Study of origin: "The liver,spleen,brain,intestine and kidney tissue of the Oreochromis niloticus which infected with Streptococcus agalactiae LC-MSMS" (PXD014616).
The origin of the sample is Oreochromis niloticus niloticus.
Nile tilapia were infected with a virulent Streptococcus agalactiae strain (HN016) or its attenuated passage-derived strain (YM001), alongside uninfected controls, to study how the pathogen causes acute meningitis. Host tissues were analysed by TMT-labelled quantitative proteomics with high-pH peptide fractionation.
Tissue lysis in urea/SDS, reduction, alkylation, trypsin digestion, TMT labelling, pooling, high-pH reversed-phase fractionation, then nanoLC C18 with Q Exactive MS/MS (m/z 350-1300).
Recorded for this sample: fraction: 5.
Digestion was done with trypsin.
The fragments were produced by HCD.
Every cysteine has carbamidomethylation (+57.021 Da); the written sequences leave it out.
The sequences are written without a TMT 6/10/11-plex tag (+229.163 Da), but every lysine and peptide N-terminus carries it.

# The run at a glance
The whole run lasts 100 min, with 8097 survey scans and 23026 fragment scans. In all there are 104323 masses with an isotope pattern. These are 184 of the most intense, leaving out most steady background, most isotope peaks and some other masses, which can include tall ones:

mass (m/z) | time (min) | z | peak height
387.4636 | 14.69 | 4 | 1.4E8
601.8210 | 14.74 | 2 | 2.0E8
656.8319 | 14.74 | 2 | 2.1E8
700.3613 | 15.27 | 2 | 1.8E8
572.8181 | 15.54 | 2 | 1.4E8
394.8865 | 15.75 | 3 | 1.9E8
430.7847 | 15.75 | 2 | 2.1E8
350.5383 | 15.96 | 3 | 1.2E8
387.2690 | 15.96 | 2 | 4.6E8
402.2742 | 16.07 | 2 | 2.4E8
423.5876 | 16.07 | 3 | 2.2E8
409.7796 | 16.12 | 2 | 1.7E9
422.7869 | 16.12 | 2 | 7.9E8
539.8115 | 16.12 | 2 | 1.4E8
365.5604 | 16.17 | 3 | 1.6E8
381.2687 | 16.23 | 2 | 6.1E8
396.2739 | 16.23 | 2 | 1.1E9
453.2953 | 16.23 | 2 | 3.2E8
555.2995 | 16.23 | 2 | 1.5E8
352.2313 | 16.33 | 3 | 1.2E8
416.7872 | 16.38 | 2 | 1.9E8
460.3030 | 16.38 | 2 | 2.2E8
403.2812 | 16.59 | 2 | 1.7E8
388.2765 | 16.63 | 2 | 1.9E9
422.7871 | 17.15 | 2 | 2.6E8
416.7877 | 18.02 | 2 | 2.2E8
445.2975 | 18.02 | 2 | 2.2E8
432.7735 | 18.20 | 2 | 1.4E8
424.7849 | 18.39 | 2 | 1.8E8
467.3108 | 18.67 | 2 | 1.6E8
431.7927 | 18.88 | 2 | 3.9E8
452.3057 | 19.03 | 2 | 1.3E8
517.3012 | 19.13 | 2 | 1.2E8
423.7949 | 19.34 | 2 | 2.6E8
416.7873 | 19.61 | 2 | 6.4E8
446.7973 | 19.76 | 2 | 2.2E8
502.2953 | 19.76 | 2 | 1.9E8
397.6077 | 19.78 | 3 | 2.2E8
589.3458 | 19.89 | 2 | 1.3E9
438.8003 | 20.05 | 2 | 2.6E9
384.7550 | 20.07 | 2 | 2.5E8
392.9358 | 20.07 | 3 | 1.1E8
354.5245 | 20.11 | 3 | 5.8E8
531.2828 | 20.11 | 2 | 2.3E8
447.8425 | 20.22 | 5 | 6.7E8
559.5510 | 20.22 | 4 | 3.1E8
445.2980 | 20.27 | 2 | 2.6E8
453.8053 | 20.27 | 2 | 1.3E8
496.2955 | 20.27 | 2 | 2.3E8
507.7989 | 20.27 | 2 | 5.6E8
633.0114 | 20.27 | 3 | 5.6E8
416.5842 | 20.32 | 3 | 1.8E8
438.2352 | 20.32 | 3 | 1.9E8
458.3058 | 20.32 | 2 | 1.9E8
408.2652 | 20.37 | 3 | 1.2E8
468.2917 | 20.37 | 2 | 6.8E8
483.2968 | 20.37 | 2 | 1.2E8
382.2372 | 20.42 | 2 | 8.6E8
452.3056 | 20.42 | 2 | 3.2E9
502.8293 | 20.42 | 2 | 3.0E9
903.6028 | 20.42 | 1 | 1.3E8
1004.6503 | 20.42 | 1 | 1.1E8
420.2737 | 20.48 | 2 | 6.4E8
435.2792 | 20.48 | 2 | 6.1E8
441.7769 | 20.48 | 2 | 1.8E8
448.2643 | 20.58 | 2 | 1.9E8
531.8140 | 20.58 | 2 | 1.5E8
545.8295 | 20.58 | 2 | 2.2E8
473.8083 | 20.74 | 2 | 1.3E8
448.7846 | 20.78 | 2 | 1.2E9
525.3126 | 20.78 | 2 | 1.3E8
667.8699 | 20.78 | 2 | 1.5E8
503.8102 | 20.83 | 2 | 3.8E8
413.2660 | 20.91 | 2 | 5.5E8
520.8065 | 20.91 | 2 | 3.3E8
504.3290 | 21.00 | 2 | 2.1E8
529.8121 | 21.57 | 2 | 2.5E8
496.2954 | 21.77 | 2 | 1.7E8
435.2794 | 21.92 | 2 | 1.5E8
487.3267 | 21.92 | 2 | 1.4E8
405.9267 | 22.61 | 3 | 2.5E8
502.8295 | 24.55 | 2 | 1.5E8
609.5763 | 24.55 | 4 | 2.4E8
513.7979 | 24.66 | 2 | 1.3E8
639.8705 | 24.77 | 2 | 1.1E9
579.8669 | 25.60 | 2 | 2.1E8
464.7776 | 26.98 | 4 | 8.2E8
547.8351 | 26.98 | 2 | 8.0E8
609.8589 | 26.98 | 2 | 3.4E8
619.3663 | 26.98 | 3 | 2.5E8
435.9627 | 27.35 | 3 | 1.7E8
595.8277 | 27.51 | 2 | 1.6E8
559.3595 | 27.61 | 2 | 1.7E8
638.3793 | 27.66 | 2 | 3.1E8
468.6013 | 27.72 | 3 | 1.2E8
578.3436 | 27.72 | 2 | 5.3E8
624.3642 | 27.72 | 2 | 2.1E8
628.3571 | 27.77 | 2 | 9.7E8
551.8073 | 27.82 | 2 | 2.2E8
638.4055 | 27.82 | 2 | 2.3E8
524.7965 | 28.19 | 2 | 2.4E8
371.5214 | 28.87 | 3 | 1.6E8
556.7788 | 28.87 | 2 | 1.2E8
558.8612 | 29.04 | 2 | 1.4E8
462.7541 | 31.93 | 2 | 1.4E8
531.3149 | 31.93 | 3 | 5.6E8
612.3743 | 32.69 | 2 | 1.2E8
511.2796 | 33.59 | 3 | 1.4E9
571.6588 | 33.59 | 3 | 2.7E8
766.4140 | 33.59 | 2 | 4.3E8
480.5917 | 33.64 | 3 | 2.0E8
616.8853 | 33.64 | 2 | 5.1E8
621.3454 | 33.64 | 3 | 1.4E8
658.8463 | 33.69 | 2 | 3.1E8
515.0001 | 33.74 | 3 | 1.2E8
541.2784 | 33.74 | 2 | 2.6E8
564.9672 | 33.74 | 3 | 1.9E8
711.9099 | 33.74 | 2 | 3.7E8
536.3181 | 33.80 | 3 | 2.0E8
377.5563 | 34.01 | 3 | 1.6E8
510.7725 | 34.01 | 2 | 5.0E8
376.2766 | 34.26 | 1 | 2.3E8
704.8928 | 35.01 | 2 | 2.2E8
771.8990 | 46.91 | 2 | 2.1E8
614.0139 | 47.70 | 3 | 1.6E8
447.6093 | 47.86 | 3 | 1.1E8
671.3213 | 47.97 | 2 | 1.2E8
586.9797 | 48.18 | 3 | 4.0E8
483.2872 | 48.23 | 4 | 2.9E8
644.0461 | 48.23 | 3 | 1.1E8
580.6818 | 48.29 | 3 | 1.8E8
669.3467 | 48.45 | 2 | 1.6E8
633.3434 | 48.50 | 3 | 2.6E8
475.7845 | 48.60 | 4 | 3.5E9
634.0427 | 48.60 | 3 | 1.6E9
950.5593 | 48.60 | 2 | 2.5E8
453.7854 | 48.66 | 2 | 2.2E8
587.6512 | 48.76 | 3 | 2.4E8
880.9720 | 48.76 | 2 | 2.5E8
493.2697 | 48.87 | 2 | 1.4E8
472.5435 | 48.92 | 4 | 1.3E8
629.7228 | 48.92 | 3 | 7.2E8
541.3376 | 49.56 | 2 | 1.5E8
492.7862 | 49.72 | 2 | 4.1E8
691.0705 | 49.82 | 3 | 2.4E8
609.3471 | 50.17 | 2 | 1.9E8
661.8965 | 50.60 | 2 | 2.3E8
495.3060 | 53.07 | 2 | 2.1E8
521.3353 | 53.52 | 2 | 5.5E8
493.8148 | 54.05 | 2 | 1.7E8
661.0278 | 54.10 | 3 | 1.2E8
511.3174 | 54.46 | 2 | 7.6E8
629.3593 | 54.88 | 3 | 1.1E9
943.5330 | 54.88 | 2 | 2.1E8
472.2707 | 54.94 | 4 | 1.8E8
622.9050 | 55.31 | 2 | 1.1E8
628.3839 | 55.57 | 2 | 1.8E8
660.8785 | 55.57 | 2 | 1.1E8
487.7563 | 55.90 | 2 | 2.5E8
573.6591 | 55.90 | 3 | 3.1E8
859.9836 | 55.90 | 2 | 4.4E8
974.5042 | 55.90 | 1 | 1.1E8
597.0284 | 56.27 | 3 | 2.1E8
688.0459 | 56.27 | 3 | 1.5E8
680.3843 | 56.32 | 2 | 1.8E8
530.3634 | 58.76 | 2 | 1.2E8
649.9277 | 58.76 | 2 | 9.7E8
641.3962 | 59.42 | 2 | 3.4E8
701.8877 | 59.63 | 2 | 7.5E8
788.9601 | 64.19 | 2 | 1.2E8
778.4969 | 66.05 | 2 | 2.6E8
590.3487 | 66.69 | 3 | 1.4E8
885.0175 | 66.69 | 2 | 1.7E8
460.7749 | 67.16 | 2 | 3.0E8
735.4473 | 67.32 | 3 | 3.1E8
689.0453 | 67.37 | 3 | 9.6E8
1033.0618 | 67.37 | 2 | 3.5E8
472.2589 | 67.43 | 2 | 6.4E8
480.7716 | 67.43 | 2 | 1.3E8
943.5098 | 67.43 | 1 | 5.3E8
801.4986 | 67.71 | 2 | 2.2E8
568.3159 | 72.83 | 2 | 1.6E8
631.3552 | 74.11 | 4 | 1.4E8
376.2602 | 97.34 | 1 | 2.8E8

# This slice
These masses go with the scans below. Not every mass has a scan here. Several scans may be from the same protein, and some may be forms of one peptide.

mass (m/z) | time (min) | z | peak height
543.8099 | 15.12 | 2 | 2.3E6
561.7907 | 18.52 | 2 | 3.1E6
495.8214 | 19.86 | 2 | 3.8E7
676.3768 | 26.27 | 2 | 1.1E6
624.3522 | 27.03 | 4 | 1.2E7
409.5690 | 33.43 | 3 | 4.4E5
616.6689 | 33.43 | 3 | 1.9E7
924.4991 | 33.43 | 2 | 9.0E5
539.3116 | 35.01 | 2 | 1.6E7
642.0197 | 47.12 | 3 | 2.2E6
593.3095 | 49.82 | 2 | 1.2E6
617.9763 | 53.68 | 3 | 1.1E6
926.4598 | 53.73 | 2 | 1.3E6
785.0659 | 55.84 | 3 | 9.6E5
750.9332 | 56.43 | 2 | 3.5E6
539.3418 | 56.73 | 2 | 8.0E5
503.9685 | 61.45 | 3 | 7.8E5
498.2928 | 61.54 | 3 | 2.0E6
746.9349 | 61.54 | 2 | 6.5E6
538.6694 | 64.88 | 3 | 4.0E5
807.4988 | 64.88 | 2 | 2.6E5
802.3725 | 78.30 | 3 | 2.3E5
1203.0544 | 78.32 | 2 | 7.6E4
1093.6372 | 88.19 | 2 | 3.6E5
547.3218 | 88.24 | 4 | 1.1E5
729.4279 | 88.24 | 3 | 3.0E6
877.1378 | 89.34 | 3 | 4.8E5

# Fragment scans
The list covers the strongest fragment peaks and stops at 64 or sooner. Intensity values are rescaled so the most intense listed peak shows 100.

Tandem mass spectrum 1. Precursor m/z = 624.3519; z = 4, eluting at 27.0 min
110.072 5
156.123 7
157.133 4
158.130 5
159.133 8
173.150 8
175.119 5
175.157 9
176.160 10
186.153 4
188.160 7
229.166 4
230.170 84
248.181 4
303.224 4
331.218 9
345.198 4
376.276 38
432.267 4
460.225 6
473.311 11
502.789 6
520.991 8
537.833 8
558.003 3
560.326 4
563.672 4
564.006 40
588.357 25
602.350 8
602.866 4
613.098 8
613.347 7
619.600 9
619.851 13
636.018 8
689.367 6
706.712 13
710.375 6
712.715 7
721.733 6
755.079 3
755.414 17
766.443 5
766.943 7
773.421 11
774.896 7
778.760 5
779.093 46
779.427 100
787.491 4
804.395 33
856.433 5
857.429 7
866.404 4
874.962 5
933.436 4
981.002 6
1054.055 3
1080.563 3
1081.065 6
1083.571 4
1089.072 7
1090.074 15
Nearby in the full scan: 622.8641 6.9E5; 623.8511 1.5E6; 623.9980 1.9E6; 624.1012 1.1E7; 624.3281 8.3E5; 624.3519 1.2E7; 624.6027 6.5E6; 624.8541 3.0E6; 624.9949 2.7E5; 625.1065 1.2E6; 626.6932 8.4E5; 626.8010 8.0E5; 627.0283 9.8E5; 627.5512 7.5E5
Sequences that fit:
1. TTQEDEKEEKPDK via the M+1 peak - almost certain, 99%
From: Microtubule-associated protein (LOC100711676, A0A669BA63)
Assignments:
* 376.276 = y1
* 588.357 = y3
* 473.311 = y4²⁺
* 537.833 = y5²⁺
* 602.350 = y6²⁺
* 520.991 = y7³⁺
* 564.006 = y8³⁺
* 721.733 = y12³⁺
* 331.218 = b1
* 432.267 = b2
* 560.326 = b3
* 689.367 = b4
* 804.395 = b5
* 933.436 = b6
* 710.375 = b8²⁺
* 774.896 = b9²⁺
* 636.018 = b10³⁺
* 706.712 = b12³⁺
* 303.224 = a1
* 619.600 = precursor-H2O⁴⁺
* 619.851 = precursor-NH3⁴⁺
* 230.170 = tag ion

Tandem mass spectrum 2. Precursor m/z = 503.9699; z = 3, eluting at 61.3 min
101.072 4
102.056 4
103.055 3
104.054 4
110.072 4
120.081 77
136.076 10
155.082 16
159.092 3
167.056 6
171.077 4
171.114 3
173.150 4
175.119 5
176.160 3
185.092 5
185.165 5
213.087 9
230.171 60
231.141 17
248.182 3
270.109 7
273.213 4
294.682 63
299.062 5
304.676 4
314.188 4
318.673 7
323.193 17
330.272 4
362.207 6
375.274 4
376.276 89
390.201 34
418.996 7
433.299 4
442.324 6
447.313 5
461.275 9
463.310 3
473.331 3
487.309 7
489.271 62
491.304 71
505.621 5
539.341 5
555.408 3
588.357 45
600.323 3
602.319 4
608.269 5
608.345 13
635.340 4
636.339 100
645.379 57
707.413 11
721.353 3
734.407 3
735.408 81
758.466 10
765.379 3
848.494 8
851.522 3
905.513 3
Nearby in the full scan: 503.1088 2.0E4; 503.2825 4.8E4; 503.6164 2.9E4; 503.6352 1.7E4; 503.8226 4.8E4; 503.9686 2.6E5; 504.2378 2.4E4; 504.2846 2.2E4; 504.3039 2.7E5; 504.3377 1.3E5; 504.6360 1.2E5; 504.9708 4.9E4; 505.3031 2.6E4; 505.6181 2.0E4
Sequences that fit:
1. CVFIIGPDK via the M+3 peak - almost certain, 99%
From: a variant or close relative of Peroxiredoxin-6 (prdx6, A0A669EA08)
Assignments:
* 376.276 = y1
* 491.304 = y2
* 588.357 = y3
* 294.682 = y3²⁺
* 645.379 = y4
* 323.193 = y4²⁺
* 758.466 = y5
* 390.201 = b1
* 489.271 = b2
* 636.339 = b3
* 314.188 = y4-H2O²⁺
* 362.207 = a1
* 461.275 = a2
* 608.345 = a3
* 155.082 = int GP
* 171.114 = int IG
* 185.092 = int PD-CO
* 213.087 = int PD
* 270.109 = int GPD
* 120.081 = F immonium
* 230.171 = tag ion

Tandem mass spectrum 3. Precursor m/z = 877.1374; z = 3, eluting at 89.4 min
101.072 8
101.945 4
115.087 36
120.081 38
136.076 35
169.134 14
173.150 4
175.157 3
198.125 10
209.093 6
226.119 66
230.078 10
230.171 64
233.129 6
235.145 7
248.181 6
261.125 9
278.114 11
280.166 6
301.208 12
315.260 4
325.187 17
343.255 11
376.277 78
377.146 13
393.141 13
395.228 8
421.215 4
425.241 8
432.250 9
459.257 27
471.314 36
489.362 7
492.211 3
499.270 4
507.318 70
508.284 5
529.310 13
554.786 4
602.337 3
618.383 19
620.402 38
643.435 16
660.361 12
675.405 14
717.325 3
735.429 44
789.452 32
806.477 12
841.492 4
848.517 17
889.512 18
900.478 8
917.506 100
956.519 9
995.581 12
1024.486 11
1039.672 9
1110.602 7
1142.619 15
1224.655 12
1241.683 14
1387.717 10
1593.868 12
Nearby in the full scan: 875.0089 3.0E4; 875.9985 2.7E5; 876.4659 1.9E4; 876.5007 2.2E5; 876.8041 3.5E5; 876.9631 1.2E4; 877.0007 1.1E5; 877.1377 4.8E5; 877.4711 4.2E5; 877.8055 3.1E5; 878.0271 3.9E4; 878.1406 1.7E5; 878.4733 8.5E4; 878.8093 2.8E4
Sequences that fit:
1. LQFGNQPQVYNDFLDIMK via the M+1 peak - almost certain, 99%
From: Paired amphipathic helix protein Sin3a (SIN3A, I3K4X6)
Assignments:
* 376.277 = y1
* 507.318 = y2
* 620.402 = y3
* 735.429 = y4
* 848.517 = y5
* 995.581 = y6
* 1110.602 = y7
* 1224.655 = y8
* 1387.717 = y9
* 343.255 = b1
* 471.314 = b2
* 618.383 = b3
* 675.405 = b4
* 789.452 = b5
* 917.506 = b6
* 1142.619 = b8
* 1241.683 = b9
* 900.478 = b6-NH3
* 315.260 = a1
* 889.512 = a6
* 198.125 = int QP-CO
* 226.119 = int QP
* 230.078 = int ND
* 278.114 = int YN
* 325.187 = int PQV
* 377.146 = int NDF
* 393.141 = int YND
* 492.211 = int VYND
* 717.325 = int PQVYND
* 101.072 = Q immonium
* 120.081 = F immonium
* 136.076 = Y immonium
* 230.171 = tag ion

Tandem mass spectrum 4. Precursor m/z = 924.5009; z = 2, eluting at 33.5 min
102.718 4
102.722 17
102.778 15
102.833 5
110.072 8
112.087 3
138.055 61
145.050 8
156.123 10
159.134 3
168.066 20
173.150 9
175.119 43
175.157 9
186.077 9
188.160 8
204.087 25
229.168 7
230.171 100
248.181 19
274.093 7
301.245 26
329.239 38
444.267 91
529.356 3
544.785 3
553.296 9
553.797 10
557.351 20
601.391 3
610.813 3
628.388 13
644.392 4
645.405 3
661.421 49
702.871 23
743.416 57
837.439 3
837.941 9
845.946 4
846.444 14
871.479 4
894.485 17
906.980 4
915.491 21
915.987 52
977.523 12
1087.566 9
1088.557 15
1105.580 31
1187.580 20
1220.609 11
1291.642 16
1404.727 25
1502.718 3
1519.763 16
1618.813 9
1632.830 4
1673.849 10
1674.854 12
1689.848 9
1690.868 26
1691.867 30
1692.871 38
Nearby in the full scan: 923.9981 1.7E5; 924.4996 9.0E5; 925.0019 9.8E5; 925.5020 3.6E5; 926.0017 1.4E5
Sequences that fit:
1. VDIADQSNDKER - almost certain, 99%
From: Eukaryotic translation initiation factor 4B (EIF4B, I3KTF0)
Assignments:
* 175.119 = y1
* 661.421 = y3
* 977.523 = y6
* 1105.580 = y7
* 553.296 = y7²⁺
* 1220.609 = y8
* 610.813 = y8²⁺
* 1291.642 = y9
* 1404.727 = y10
* 702.871 = y10²⁺
* 1519.763 = y11
* 329.239 = b1
* 444.267 = b2
* 557.351 = b3
* 628.388 = b4
* 743.416 = b5
* 871.479 = b6
* 1187.580 = b9
* 837.439 = b11²⁺
* 644.392 = y3-NH3
* 1087.566 = y7-H2O
* 1088.557 = y7-NH3
* 544.785 = y7-NH3²⁺
* 1502.718 = y11-NH3
* 301.245 = a1
* 529.356 = a3
* 915.491 = precursor-H2O²⁺
* 915.987 = precursor-NH3²⁺
* 112.087 = R-NH3 immonium
* 230.171 = tag ion
* 553.797 = y7²⁺ isotope

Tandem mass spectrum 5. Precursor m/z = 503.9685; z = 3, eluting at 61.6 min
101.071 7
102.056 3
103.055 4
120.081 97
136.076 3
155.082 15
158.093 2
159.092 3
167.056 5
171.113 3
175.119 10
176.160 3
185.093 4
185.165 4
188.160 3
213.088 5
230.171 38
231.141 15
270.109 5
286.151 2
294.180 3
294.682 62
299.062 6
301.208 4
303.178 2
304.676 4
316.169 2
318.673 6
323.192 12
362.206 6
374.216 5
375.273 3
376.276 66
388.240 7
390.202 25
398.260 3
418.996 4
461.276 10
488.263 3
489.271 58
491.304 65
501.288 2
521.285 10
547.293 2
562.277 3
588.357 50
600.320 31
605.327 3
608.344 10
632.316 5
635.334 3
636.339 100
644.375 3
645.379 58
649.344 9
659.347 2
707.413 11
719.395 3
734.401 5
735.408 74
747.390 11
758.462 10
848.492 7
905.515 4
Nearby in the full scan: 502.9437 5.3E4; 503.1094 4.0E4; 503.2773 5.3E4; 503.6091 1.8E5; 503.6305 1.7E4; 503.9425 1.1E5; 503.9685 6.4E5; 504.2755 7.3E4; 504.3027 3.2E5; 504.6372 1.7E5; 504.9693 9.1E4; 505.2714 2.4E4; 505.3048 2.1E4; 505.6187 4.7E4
Sequences that fit:
1. CVFIIGPDK via the M+3 peak - almost certain, 99%
From: a variant or close relative of Peroxiredoxin-6 (prdx6, A0A669EA08)
Assignments:
* 376.276 = y1
* 491.304 = y2
* 588.357 = y3
* 294.682 = y3²⁺
* 645.379 = y4
* 323.192 = y4²⁺
* 758.462 = y5
* 390.202 = b1
* 489.271 = b2
* 636.339 = b3
* 362.206 = a1
* 461.276 = a2
* 608.344 = a3
* 155.082 = int GP
* 171.113 = int IG
* 185.093 = int PD-CO
* 213.088 = int PD
* 270.109 = int GPD
* 120.081 = F immonium
* 230.171 = tag ion

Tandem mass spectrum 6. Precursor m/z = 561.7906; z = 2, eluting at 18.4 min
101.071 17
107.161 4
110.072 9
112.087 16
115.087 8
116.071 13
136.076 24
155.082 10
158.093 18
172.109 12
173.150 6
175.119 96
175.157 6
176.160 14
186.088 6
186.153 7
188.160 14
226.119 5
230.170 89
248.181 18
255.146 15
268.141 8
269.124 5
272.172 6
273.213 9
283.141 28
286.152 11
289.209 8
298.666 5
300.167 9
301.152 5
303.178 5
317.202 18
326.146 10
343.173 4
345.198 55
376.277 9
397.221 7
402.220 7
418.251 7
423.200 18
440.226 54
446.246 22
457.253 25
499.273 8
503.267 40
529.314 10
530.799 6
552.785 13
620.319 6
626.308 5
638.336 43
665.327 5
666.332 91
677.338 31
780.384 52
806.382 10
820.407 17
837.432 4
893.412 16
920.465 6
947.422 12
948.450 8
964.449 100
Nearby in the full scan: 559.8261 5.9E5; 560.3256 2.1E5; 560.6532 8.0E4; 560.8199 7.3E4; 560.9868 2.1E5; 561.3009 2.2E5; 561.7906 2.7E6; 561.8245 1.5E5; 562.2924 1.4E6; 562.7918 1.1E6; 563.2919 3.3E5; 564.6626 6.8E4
Sequences that fit:
1. SEGYPGQR - almost certain, 99%
From: Serine hydroxymethyltransferase (SHMT1, A0A669F0I3)
Assignments:
* 175.119 = y1
* 303.178 = y2
* 457.253 = y4
* 620.319 = y5
* 677.338 = y6
* 806.382 = y7
* 317.202 = b1
* 446.246 = b2
* 503.267 = b3
* 666.332 = b4
* 820.407 = b6
* 158.093 = y1-NH3
* 286.152 = y2-NH3
* 343.173 = y3-NH3
* 440.226 = y4-NH3
* 289.209 = a1
* 418.251 = a2
* 638.336 = a4
* 552.785 = precursor-H2O²⁺
* 155.082 = int PG
* 186.088 = int GQ
* 283.141 = int PGQ
* 101.071 = Q immonium
* 112.087 = R-NH3 immonium
* 136.076 = Y immonium
* 230.170 = tag ion

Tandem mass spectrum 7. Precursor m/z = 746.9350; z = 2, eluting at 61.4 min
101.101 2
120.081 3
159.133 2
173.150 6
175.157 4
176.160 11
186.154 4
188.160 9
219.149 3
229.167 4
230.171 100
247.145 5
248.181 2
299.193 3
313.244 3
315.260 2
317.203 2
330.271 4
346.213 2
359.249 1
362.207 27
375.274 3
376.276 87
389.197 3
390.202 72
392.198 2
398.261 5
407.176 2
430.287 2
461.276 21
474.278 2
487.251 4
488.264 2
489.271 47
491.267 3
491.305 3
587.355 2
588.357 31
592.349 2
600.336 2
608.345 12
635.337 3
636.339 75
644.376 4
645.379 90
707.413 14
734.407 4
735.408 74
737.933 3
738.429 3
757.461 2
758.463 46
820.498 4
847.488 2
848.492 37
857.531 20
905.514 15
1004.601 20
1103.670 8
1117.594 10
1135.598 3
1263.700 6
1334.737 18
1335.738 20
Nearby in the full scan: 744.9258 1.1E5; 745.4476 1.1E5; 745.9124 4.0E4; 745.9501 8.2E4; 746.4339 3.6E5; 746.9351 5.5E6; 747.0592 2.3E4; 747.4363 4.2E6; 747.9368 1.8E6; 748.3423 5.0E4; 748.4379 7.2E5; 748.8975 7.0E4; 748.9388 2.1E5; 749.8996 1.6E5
Sequences that fit:
1. CVFVIGPDK - almost certain, 99%
From: Peroxiredoxin-6 (prdx6, A0A669EA08)
Assignments:
* 376.276 = y1
* 491.305 = y2
* 588.357 = y3
* 645.379 = y4
* 758.463 = y5
* 857.531 = y6
* 1004.601 = y7
* 1103.670 = y8
* 390.202 = b1
* 489.271 = b2
* 636.339 = b3
* 735.408 = b4
* 848.492 = b5
* 905.514 = b6
* 1117.594 = b8
* 359.249 = y1-NH3
* 474.278 = y2-NH3
* 362.207 = a1
* 461.276 = a2
* 608.345 = a3
* 707.413 = a4
* 820.498 = a5
* 737.933 = precursor-H2O²⁺
* 738.429 = precursor-NH3²⁺
* 219.149 = int VF-CO
* 247.145 = int VF
* 346.213 = int VFV
* 120.081 = F immonium
* 230.171 = tag ion

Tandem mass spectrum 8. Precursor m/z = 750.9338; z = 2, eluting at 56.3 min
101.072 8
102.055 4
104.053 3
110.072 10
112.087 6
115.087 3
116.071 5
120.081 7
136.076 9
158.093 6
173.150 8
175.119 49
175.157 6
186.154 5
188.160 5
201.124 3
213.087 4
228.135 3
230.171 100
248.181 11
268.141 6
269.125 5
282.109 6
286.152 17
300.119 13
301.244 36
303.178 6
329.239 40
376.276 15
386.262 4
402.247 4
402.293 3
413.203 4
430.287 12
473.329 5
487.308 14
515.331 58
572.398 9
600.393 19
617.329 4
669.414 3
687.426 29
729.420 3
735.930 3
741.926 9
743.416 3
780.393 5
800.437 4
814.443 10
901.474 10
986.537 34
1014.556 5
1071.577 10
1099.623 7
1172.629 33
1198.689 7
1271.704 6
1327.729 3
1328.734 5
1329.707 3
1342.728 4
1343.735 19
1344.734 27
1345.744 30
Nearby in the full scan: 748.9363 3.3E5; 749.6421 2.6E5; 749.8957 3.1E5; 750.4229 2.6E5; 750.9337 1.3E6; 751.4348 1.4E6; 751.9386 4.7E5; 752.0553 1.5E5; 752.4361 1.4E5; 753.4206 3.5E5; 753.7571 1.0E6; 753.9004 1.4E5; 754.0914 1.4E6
Sequences that fit:
1. VTGLSPSDLVQR - almost certain, 99%
From: Arf-GAP with coiled-coil, ANK repeat and PH domain-containing protein (ACAP1, A0A669F0G5)
Assignments:
* 175.119 = y1
* 303.178 = y2
* 402.247 = y3
* 515.331 = y4
* 814.443 = y7
* 901.474 = y8
* 1014.556 = y9
* 1071.577 = y10
* 1172.629 = y11
* 329.239 = b1
* 430.287 = b2
* 487.308 = b3
* 600.393 = b4
* 687.426 = b5
* 986.537 = b8
* 1099.623 = b9
* 1198.689 = b10
* 158.093 = y1-NH3
* 286.152 = y2-NH3
* 669.414 = b5-H2O
* 301.244 = a1
* 402.293 = a2
* 572.398 = a4
* 741.926 = precursor-H2O²⁺
* 201.124 = int LS
* 228.135 = int VQ
* 282.109 = int PSD-H2O
* 300.119 = int PSD
* 413.203 = int PSDL
* 101.072 = Q immonium
* 112.087 = R-NH3 immonium
* 230.171 = tag ion

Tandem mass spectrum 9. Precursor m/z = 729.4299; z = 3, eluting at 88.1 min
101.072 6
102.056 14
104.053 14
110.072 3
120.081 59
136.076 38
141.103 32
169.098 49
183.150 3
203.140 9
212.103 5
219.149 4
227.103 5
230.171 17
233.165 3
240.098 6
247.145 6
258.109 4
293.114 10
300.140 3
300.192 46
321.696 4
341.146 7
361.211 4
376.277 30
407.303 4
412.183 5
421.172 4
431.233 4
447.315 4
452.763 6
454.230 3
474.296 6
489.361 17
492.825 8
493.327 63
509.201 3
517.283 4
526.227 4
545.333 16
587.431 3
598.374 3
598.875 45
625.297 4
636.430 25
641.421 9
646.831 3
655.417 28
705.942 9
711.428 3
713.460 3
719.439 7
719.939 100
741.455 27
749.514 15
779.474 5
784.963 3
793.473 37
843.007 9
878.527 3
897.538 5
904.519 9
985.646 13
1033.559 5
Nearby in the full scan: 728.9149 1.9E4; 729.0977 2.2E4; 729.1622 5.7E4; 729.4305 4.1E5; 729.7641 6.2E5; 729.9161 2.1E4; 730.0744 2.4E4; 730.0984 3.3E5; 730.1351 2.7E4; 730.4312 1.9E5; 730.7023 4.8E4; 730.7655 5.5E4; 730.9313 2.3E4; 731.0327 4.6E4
Sequences that fit:
1. KLIGDPNLEFVAMPAL - almost certain, 99%
From: GTP-binding nuclear protein Ran (RAN, A0A669B7I7)
Assignments:
* 203.140 = y2
* 300.192 = y3
* 431.233 = y4
* 587.431 = b1
* 407.303 = b3²⁺
* 985.646 = b5
* 493.327 = b5²⁺
* 598.875 = b7²⁺
* 655.417 = b8²⁺
* 719.939 = b9²⁺
* 793.473 = b10²⁺
* 843.007 = b11²⁺
* 878.527 = b12²⁺
* 711.428 = b9-NH3²⁺
* 784.963 = b10-NH3²⁺
* 141.103 = int PA-CO
* 169.098 = int PA
* 212.103 = int PN
* 219.149 = int FV-CO
* 247.145 = int FV
* 300.140 = int AMP
* 454.230 = int PNLE
* 102.056 = E immonium
* 104.053 = M immonium
* 120.081 = F immonium
* 230.171 = tag ion

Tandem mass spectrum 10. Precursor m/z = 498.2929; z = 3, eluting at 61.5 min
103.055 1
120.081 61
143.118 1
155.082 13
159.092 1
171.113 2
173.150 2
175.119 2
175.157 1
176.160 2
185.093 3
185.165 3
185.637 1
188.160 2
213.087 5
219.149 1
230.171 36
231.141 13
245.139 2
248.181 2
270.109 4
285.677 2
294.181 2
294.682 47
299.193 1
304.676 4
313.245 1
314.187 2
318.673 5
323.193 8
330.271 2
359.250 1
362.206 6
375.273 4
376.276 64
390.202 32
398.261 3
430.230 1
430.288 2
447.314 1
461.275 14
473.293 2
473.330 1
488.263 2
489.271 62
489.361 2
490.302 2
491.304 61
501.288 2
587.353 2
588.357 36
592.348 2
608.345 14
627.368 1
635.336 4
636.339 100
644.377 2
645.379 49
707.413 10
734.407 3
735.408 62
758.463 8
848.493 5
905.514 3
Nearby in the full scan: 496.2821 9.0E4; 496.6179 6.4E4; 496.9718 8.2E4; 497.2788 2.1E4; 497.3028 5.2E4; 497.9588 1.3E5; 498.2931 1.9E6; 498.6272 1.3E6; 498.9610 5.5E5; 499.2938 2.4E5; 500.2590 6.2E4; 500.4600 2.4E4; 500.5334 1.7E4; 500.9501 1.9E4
Same neutral mass as scan 7, in a different charge state and at about the same time. The peaks in common include scan 7's b4, b5, b6, y1, y2, y3, y4 and y5.
Sequences that fit:
1. CVFVIGPDK - almost certain, 99%
From: Peroxiredoxin-6 (prdx6, A0A669EA08)
Assignments:
* 376.276 = y1
* 491.304 = y2
* 588.357 = y3
* 294.682 = y3²⁺
* 645.379 = y4
* 323.193 = y4²⁺
* 758.463 = y5
* 390.202 = b1
* 489.271 = b2
* 636.339 = b3
* 735.408 = b4
* 848.493 = b5
* 905.514 = b6
* 359.250 = y1-NH3
* 473.293 = y2-H2O
* 285.677 = y3-H2O²⁺
* 627.368 = y4-H2O
* 314.187 = y4-H2O²⁺
* 362.206 = a1
* 461.275 = a2
* 608.345 = a3
* 707.413 = a4
* 143.118 = int IG-CO
* 155.082 = int GP
* 171.113 = int IG
* 185.093 = int PD-CO
* 213.087 = int PD
* 270.109 = int GPD
* 120.081 = F immonium
* 230.171 = tag ion

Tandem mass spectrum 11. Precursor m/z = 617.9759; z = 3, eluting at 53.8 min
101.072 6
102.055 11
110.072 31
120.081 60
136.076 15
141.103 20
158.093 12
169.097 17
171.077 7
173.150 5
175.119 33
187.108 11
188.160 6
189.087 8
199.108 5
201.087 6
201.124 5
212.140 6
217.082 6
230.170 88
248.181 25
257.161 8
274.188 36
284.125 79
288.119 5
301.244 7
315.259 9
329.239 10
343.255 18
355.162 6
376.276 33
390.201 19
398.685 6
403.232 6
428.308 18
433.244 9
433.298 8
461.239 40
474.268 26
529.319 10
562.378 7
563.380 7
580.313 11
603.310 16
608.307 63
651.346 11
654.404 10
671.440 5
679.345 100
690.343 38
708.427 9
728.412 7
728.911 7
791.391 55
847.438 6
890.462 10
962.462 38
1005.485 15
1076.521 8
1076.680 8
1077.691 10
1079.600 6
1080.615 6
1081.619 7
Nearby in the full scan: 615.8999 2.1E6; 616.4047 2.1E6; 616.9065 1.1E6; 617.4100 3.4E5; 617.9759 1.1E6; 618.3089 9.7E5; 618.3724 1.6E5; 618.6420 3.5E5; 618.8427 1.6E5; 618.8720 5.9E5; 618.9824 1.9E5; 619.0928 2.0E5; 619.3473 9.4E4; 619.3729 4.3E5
Sequences that fit:
1. CAFAPADVTSEAEVR - almost certain, 99%
From: 3-hydroxyacyl-CoA dehydrogenase type-2 (HSD17B10, A0A669B5T4)
Assignments:
* 175.119 = y1
* 274.188 = y2
* 403.232 = y3
* 474.268 = y4
* 603.310 = y5
* 690.343 = y6
* 791.391 = y7
* 890.462 = y8
* 1005.485 = y9
* 1076.521 = y10
* 390.201 = b1
* 461.239 = b2
* 608.307 = b3
* 679.345 = b4
* 847.438 = b6
* 962.462 = b7
* 158.093 = y1-NH3
* 257.161 = y2-NH3
* 433.244 = a2
* 580.313 = a3
* 651.346 = a4
* 141.103 = int AP-CO
* 169.097 = int AP
* 171.077 = int TS-H2O
* 189.087 = int TS
* 201.087 = int EA
* 201.124 = int VT
* 217.082 = int SE
* 284.125 = int PAD
* 288.119 = int SEA
* 355.162 = int APAD
* 102.055 = E immonium
* 120.081 = F immonium
* 230.170 = tag ion

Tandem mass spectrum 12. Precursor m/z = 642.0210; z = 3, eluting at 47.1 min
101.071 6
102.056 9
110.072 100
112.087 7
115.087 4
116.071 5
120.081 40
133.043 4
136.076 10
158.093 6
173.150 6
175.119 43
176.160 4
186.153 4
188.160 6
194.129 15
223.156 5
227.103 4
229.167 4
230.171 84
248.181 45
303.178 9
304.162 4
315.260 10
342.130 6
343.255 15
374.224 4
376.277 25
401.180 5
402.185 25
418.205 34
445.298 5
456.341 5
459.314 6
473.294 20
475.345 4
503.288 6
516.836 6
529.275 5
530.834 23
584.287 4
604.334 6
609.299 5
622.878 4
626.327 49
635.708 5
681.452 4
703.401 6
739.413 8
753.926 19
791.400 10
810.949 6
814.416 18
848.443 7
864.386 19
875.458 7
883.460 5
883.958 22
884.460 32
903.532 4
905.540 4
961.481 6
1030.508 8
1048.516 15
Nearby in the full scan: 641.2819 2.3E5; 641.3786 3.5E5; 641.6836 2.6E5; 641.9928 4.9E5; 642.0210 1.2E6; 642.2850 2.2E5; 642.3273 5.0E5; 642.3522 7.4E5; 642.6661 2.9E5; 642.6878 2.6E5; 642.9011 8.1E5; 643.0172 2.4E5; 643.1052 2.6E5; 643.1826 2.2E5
Sequences that fit:
1. LCTVKPSFDNER - almost certain, 99%
From: Arf-GAP with coiled-coil, ANK repeat and PH domain-containing protein (ACAP1, A0A669F0G5)
Assignments:
* 175.119 = y1
* 304.162 = y2
* 418.205 = y3
* 864.386 = y7
* 791.400 = y11²⁺
* 343.255 = b1
* 503.288 = b2
* 604.334 = b3
* 703.401 = b4
* 530.834 = b5²⁺
* 622.878 = b7²⁺
* 753.926 = b9²⁺
* 810.949 = b10²⁺
* 158.093 = y1-NH3
* 401.180 = y3-NH3
* 315.260 = a1
* 102.056 = E immonium
* 112.087 = R-NH3 immonium
* 120.081 = F immonium
* 133.043 = C(cam) immonium
* 230.171 = tag ion

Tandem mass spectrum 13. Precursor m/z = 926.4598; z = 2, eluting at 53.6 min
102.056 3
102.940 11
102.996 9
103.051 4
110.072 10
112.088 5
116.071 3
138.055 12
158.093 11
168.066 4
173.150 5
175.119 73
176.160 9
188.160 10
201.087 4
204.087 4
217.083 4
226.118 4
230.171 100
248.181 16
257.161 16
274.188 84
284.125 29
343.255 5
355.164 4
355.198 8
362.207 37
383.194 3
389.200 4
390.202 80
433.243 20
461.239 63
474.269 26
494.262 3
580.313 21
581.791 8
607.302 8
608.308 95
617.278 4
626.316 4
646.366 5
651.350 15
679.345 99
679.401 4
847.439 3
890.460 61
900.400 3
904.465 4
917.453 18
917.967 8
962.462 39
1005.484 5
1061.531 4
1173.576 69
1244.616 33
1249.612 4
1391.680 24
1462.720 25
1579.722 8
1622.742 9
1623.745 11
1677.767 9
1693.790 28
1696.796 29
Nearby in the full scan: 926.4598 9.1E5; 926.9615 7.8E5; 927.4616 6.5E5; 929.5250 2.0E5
The same neutral mass as scan 11, in a different charge state and at about the same time. Recurring here: scan 11's b4, b6, b7, y1, y2, y4, y8 and y9.
Sequences that fit:
1. CAFAPADVTSEAEVR - almost certain, 99%
From: 3-hydroxyacyl-CoA dehydrogenase type-2 (HSD17B10, A0A669B5T4)
Assignments:
* 175.119 = y1
* 274.188 = y2
* 474.269 = y4
* 890.460 = y8
* 1005.484 = y9
* 1173.576 = y11
* 1244.616 = y12
* 1391.680 = y13
* 1462.720 = y14
* 390.202 = b1
* 461.239 = b2
* 608.308 = b3
* 679.345 = b4
* 847.439 = b6
* 962.462 = b7
* 1061.531 = b8
* 1249.612 = b10
* 158.093 = y1-NH3
* 257.161 = y2-NH3
* 362.207 = a1
* 433.243 = a2
* 580.313 = a3
* 651.350 = a4
* 917.453 = precursor-H2O²⁺
* 201.087 = int EA
* 217.083 = int SE
* 284.125 = int PAD
* 355.164 = int APAD
* 383.194 = int PADV
* 102.056 = E immonium
* 112.088 = R-NH3 immonium
* 230.171 = tag ion

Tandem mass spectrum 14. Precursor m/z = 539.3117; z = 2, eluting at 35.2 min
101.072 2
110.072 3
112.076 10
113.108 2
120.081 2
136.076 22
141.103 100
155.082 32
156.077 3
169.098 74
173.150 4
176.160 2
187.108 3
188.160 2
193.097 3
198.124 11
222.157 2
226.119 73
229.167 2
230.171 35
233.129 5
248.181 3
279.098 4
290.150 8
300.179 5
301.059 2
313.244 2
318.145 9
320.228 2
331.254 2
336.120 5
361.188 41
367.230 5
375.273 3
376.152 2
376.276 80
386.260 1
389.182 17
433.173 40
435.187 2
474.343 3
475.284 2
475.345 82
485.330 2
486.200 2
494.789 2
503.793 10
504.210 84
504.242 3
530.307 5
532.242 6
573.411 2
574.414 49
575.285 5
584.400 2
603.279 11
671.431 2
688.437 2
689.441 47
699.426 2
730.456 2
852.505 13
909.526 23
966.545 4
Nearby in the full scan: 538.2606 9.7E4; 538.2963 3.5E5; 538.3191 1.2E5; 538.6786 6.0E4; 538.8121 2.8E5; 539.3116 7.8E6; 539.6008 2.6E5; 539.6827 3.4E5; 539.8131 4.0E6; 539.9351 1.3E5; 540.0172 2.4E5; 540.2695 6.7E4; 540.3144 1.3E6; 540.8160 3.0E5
Sequences that fit: no peptide assigned

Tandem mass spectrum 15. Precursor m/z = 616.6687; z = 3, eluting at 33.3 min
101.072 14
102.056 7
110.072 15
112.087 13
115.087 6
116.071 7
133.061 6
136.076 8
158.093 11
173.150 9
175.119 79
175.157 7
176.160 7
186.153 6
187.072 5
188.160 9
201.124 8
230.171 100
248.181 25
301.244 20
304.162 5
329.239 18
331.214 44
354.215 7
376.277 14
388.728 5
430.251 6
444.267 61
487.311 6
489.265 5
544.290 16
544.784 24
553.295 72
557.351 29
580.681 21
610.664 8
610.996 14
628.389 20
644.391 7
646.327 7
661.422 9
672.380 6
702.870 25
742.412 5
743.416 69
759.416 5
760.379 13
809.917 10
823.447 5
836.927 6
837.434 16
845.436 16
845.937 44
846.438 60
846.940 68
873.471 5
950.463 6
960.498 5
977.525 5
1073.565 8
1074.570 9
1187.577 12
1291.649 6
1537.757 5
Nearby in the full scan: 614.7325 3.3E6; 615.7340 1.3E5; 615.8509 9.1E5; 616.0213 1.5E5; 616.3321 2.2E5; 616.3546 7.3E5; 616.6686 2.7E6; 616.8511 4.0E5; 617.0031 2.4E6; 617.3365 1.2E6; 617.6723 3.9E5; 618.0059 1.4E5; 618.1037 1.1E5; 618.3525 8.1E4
The same neutral mass as scan 4, at another charge and at about the same time. The peaks in common include scan 4's b5, b9, y1, y3, y6, y7²⁺, y9 and y10²⁺.
Sequences that fit:
1. VDIADQSNDKER - almost certain, 99%
From: Eukaryotic translation initiation factor 4B (EIF4B, I3KTF0)
Assignments:
* 175.119 = y1
* 304.162 = y2
* 661.422 = y3
* 331.214 = y3²⁺
* 388.728 = y4²⁺
* 977.525 = y6
* 489.265 = y6²⁺
* 553.295 = y7²⁺
* 1291.649 = y9
* 646.327 = y9²⁺
* 702.870 = y10²⁺
* 760.379 = y11²⁺
* 329.239 = b1
* 444.267 = b2
* 557.351 = b3
* 628.389 = b4
* 743.416 = b5
* 1187.577 = b9
* 158.093 = y1-NH3
* 644.391 = y3-NH3
* 759.416 = y4-NH3
* 873.471 = y5-NH3
* 960.498 = y6-NH3
* 544.290 = y7-H2O²⁺
* 544.784 = y7-NH3²⁺
* 301.244 = a1
* 610.664 = precursor-H2O³⁺
* 610.996 = precursor-NH3³⁺
* 187.072 = int AD
* 487.311 = int KE
* 101.072 = Q immonium
* 102.056 = E immonium
* 112.087 = R-NH3 immonium
* 230.171 = tag ion

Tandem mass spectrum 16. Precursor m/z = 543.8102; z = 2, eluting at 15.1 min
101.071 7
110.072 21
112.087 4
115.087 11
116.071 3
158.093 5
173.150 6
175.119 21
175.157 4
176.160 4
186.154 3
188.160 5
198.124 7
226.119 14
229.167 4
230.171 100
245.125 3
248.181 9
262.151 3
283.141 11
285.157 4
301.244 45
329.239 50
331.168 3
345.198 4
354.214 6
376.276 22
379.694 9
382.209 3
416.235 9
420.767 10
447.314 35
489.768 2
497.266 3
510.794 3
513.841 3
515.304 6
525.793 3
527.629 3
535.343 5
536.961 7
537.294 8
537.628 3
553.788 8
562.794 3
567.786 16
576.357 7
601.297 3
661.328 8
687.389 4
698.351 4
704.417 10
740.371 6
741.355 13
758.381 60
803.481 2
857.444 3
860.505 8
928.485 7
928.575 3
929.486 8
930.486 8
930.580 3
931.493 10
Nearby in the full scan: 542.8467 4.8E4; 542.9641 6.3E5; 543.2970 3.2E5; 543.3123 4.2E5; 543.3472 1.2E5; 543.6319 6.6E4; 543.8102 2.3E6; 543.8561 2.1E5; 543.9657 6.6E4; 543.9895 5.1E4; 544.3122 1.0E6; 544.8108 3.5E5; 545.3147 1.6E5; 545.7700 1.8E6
Sequences that fit:
1. VPPSSQSR - highly likely, 90%
From: Microtubule-associated protein (LOC100711676, A0A669BA63)
Assignments:
* 175.119 = y1
* 262.151 = y2
* 661.328 = y6
* 331.168 = y6²⁺
* 758.381 = y7
* 379.694 = y7²⁺
* 329.239 = b1
* 158.093 = y1-NH3
* 245.125 = y2-NH3
* 740.371 = y7-H2O
* 741.355 = y7-NH3
* 301.244 = a1
* 101.071 = Q immonium
* 112.087 = R-NH3 immonium
* 230.171 = tag ion

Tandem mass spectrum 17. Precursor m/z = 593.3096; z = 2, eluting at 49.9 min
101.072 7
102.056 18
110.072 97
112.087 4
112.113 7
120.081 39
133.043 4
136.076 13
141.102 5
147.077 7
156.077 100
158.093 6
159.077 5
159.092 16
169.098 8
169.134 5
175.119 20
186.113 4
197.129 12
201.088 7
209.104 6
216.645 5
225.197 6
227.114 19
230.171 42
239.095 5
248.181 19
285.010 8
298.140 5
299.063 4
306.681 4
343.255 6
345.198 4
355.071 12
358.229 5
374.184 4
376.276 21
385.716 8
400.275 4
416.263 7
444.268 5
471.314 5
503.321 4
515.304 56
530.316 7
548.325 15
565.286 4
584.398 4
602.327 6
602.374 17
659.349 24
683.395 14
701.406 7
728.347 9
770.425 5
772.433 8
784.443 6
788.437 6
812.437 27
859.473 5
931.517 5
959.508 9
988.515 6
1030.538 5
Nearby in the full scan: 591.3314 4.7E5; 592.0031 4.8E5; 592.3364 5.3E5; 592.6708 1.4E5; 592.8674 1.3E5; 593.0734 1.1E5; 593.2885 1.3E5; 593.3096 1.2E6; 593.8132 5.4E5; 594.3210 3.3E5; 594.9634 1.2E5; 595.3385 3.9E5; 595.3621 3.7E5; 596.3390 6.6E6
Sequences that fit:
1. LGDPAEFAH - almost certain, 99%
From: 3-hydroxyacyl-CoA dehydrogenase type-2 (HSD17B10, A0A669B5T4)
Assignments:
* 156.077 = y1
* 227.114 = y2
* 374.184 = y3
* 343.255 = b1
* 400.275 = b2
* 515.304 = b3
* 683.395 = b5
* 812.437 = b6
* 959.508 = b7
* 1030.538 = b8
* 209.104 = y2-H2O
* 784.443 = a6
* 931.517 = a7
* 141.102 = int PA-CO
* 169.098 = int PA
* 201.088 = int AE
* 298.140 = int PAE
* 102.056 = E immonium
* 110.072 = H immonium
* 120.081 = F immonium
* 230.171 = tag ion

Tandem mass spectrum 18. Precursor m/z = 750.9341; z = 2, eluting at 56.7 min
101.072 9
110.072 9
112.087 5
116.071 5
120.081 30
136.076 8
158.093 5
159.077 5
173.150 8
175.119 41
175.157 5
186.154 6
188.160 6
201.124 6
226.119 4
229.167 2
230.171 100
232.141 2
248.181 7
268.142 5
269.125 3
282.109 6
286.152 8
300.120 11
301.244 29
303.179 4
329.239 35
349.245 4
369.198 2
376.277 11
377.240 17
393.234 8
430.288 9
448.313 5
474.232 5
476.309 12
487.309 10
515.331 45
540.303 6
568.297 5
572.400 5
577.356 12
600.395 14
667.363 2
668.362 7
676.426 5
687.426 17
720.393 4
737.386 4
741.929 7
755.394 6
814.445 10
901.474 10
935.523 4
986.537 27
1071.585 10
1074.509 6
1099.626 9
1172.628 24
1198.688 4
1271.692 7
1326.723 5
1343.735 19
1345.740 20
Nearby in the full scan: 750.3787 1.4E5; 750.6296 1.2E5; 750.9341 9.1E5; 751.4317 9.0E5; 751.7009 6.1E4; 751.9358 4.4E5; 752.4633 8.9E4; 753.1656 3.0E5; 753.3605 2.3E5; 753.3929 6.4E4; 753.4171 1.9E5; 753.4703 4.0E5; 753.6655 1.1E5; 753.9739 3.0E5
Same precursor as scan 8 and at about the same time. Shared peaks include that scan's b10, y1, y2, y4, y7, y8, y10 and y11.
Sequences that fit:
1. VTGLSPSDLVQR - almost certain, 99%
From: Arf-GAP with coiled-coil, ANK repeat and PH domain-containing protein (ACAP1, A0A669F0G5)
Assignments:
* 175.119 = y1
* 303.179 = y2
* 515.331 = y4
* 814.445 = y7
* 901.474 = y8
* 1071.585 = y10
* 1172.628 = y11
* 329.239 = b1
* 430.288 = b2
* 487.309 = b3
* 600.395 = b4
* 687.426 = b5
* 986.537 = b8
* 1099.626 = b9
* 1198.688 = b10
* 158.093 = y1-NH3
* 286.152 = y2-NH3
* 301.244 = a1
* 572.400 = a4
* 741.929 = precursor-H2O²⁺
* 159.077 = int TG
* 201.124 = int LS
* 282.109 = int PSD-H2O
* 300.120 = int PSD
* 101.072 = Q immonium
* 112.087 = R-NH3 immonium
* 230.171 = tag ion

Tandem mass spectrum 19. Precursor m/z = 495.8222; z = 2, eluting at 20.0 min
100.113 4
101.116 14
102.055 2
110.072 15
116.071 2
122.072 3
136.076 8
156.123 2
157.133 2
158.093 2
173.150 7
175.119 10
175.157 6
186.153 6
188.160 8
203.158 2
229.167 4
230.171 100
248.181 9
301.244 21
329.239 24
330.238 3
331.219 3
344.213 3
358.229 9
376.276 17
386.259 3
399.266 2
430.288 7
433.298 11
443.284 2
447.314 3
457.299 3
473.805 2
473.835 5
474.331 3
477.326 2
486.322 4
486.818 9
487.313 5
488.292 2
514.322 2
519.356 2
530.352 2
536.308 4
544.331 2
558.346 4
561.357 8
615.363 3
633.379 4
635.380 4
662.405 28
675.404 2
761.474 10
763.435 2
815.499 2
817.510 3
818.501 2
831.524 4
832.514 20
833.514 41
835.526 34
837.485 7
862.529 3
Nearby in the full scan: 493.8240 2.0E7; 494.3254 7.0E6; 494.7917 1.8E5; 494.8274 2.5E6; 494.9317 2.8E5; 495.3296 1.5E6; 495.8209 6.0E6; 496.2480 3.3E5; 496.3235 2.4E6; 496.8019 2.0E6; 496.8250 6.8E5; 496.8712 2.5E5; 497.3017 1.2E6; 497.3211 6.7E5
Sequences that fit: none found

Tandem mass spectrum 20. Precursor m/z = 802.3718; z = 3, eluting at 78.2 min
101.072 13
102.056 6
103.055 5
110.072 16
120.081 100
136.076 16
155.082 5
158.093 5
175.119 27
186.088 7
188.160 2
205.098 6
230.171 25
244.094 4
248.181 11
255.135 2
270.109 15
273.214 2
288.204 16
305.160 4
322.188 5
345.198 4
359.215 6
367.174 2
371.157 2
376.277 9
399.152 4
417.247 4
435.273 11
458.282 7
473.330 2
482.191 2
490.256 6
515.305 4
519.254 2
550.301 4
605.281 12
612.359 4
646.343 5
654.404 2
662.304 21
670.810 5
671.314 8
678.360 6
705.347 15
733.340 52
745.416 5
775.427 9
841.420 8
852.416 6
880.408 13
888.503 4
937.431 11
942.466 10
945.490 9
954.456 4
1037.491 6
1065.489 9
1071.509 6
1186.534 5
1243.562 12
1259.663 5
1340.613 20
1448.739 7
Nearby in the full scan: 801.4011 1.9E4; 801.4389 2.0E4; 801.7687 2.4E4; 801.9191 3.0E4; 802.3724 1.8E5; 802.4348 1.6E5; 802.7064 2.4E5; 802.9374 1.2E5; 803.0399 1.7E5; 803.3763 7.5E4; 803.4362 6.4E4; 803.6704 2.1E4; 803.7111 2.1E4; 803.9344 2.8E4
Sequences that fit:
1. EMDGAFGQPGDETYQDIFR - almost certain, 99%
From: Arf-GAP with coiled-coil, ANK repeat and PH domain-containing protein (ACAP1, A0A669F0G5)
Assignments:
* 175.119 = y1
* 322.188 = y2
* 435.273 = y3
* 550.301 = y4
* 678.360 = y5
* 841.420 = y6
* 942.466 = y7
* 1071.509 = y8
* 1186.534 = y9
* 1243.562 = y10
* 1340.613 = y11
* 670.810 = y11²⁺
* 359.215 = b1
* 490.256 = b2
* 605.281 = b3
* 662.304 = b4
* 733.340 = b5
* 880.408 = b6
* 937.431 = b7
* 1065.489 = b8
* 158.093 = y1-NH3
* 305.160 = y2-NH3
* 705.347 = a5
* 852.416 = a6
* 1037.491 = a8
* 155.082 = int PG
* 186.088 = int GQ
* 205.098 = int FG
* 244.094 = int QD
* 270.109 = int PGD
* 399.152 = int PGDE
* 101.072 = Q immonium
* 102.056 = E immonium
* 120.081 = F immonium
* 136.076 = Y immonium
* 230.171 = tag ion
* 671.314 = y11²⁺ isotope

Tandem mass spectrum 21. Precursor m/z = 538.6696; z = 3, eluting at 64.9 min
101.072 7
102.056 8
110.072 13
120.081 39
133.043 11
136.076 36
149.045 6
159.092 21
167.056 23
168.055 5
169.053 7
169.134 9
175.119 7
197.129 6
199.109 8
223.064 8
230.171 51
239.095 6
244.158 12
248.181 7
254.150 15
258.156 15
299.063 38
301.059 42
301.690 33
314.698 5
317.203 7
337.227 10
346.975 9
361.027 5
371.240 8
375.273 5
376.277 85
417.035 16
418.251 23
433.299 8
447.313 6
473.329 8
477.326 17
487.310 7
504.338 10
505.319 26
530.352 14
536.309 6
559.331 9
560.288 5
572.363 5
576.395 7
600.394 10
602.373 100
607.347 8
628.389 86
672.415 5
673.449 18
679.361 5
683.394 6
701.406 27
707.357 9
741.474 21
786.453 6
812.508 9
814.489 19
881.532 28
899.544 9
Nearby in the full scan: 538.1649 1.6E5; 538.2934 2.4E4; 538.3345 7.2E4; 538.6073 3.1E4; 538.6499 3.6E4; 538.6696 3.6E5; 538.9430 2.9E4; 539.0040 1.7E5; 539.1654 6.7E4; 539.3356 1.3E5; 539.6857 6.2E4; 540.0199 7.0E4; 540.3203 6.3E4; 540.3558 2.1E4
Sequences that fit:
1. STPLLASLPEK - almost certain, 99%
From: 3-hydroxyacyl-CoA dehydrogenase type-2 (HSD17B10, A0A669B5T4)
Assignments:
* 376.277 = y1
* 505.319 = y2
* 602.373 = y3
* 301.690 = y3²⁺
* 317.203 = b1
* 418.251 = b2
* 628.389 = b4
* 741.474 = b5
* 812.508 = b6
* 899.544 = b7
* 244.158 = y2-H2O²⁺
* 881.532 = b7-H2O
* 487.310 = a3
* 600.394 = a4
* 199.109 = int TP
* 102.056 = E immonium
* 230.171 = tag ion

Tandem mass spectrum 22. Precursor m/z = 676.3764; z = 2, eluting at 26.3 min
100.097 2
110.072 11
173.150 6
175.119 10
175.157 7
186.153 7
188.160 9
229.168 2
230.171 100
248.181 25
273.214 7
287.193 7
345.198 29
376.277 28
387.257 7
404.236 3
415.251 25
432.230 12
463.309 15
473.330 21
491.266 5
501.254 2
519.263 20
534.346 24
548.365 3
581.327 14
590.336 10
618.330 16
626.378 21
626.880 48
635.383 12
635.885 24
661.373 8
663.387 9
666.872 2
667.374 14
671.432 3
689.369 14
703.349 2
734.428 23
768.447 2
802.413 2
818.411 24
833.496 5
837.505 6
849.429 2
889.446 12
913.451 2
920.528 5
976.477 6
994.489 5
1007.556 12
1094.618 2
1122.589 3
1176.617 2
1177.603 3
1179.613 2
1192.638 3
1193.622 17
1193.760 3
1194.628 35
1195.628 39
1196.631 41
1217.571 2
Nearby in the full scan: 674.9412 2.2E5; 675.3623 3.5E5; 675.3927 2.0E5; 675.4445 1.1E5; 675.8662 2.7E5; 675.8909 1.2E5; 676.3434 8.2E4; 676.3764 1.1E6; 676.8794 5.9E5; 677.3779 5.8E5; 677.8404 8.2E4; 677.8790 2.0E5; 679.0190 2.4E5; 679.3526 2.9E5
Sequences that fit:
1. DSSVAEASK - almost certain, 99%
From: Paired amphipathic helix protein Sin3a (SIN3A, I3K4X6)
Assignments:
* 376.277 = y1
* 463.309 = y2
* 534.346 = y3
* 663.387 = y4
* 734.428 = y5
* 833.496 = y6
* 920.528 = y7
* 1007.556 = y8
* 345.198 = b1
* 432.230 = b2
* 519.263 = b3
* 618.330 = b4
* 689.369 = b5
* 818.411 = b6
* 889.446 = b7
* 976.477 = b8
* 501.254 = b3-H2O
* 404.236 = a2
* 491.266 = a3
* 590.336 = a4
* 661.373 = a5
* 667.374 = precursor-H2O²⁺
* 230.171 = tag ion

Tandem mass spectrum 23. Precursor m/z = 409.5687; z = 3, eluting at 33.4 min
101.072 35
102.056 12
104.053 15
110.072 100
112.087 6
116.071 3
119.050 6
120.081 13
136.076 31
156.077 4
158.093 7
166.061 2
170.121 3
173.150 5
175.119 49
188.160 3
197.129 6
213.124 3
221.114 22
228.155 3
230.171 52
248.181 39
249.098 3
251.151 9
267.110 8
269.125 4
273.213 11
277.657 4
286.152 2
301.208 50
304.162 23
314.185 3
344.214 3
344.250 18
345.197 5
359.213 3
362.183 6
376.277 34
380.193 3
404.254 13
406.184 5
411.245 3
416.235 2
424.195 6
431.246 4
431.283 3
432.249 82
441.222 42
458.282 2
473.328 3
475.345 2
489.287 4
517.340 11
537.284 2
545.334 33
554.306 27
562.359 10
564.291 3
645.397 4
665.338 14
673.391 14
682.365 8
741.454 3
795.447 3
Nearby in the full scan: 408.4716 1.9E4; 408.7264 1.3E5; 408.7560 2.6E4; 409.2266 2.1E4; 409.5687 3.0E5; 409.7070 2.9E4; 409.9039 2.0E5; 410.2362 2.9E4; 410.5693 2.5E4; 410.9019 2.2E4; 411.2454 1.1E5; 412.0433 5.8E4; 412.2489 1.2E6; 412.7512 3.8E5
Sequences that fit:
1. AMLQLHER - almost certain, 99%
From: Integrator complex subunit 4 (INTS4, I3IYB5)
Assignments:
* 175.119 = y1
* 304.162 = y2
* 441.222 = y3
* 221.114 = y3²⁺
* 554.306 = y4
* 277.657 = y4²⁺
* 682.365 = y5
* 795.447 = y6
* 301.208 = b1
* 432.249 = b2
* 545.334 = b3
* 673.391 = b4
* 158.093 = y1-NH3
* 286.152 = y2-H2O
* 424.195 = y3-NH3
* 537.284 = y4-NH3
* 665.338 = y5-NH3
* 273.213 = a1
* 404.254 = a2
* 517.340 = a3
* 645.397 = a4
* 249.098 = int HE-H2O
* 251.151 = int LH
* 267.110 = int HE
* 362.183 = int LHE-H2O
* 380.193 = int LHE
* 101.072 = Q immonium
* 102.056 = E immonium
* 104.053 = M immonium
* 110.072 = H immonium
* 112.087 = R-NH3 immonium
* 230.171 = tag ion

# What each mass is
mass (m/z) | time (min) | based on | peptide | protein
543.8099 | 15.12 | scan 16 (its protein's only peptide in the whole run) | VPPSSQSR | Microtubule-associated protein (A0A669BA63) (rests on one peptide)
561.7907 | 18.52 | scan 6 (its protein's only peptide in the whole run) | SEGYPGQR | SHMT1 (rests on one peptide)
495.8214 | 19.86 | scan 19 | not assigned | -
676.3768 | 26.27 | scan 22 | DSSVAEASK | SIN3A
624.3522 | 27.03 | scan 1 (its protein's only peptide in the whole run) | TTQEDEKEEKPDK via the M+1 peak | Microtubule-associated protein (A0A669BA63) (rests on one peptide)
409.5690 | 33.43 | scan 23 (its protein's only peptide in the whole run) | AMLQLHER | INTS4 (rests on one peptide)
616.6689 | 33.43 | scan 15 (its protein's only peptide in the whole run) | VDIADQSNDKER | EIF4B (rests on one peptide)
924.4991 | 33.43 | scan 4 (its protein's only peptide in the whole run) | VDIADQSNDKER | EIF4B (rests on one peptide)
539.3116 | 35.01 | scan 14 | not assigned | -
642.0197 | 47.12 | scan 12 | LCTVKPSFDNER | ACAP1
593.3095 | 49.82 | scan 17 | LGDPAEFAH | HSD17B10
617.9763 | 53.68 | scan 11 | CAFAPADVTSEAEVR | HSD17B10
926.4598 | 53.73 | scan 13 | CAFAPADVTSEAEVR | HSD17B10
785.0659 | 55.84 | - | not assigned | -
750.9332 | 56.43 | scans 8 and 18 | VTGLSPSDLVQR | ACAP1
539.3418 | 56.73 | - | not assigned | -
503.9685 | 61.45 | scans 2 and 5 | CVFIIGPDK via the M+3 peak | a variant or close relative of prdx6
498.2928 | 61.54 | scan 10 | CVFVIGPDK | prdx6
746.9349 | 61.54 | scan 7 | CVFVIGPDK | prdx6
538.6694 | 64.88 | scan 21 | STPLLASLPEK | HSD17B10
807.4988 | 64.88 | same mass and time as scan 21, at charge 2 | STPLLASLPEK | HSD17B10
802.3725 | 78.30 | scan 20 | EMDGAFGQPGDETYQDIFR | ACAP1
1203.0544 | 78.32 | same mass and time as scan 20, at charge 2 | EMDGAFGQPGDETYQDIFR | ACAP1
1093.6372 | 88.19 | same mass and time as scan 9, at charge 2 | KLIGDPNLEFVAMPAL | RAN
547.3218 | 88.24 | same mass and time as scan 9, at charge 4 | KLIGDPNLEFVAMPAL | RAN
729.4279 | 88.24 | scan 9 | KLIGDPNLEFVAMPAL | RAN
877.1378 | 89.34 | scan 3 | LQFGNQPQVYNDFLDIMK via the M+1 peak | SIN3A

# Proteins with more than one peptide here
- Scans 1 and 16: 2 peptides of Microtubule-associated protein (LOC100711676, A0A669BA63). These scans cover residues 1094-1106 and 1423-1430 of its 1603 residues.
- Scans 2, 5, 7 and 10: 2 peptides of Peroxiredoxin-6 (prdx6, A0A669EA08) or of its close relatives.
- Scans 3 and 22: 2 peptides of Paired amphipathic helix protein Sin3a (SIN3A, I3K4X6). These scans cover residues 171-188 and 491-499 of its 1311 residues.
- Scans 8, 12, 18 and 20: 3 peptides of Arf-GAP with coiled-coil, ANK repeat and PH domain-containing protein (ACAP1, A0A669F0G5). These scans cover residues 315-326, 561-572 and 725-743 of its 765 residues.
- Scans 11, 13, 17 and 21: 3 peptides of 3-hydroxyacyl-CoA dehydrogenase type-2 (HSD17B10, A0A669B5T4). These scans cover residues 57-71, 201-211 and 226-234 of its 260 residues.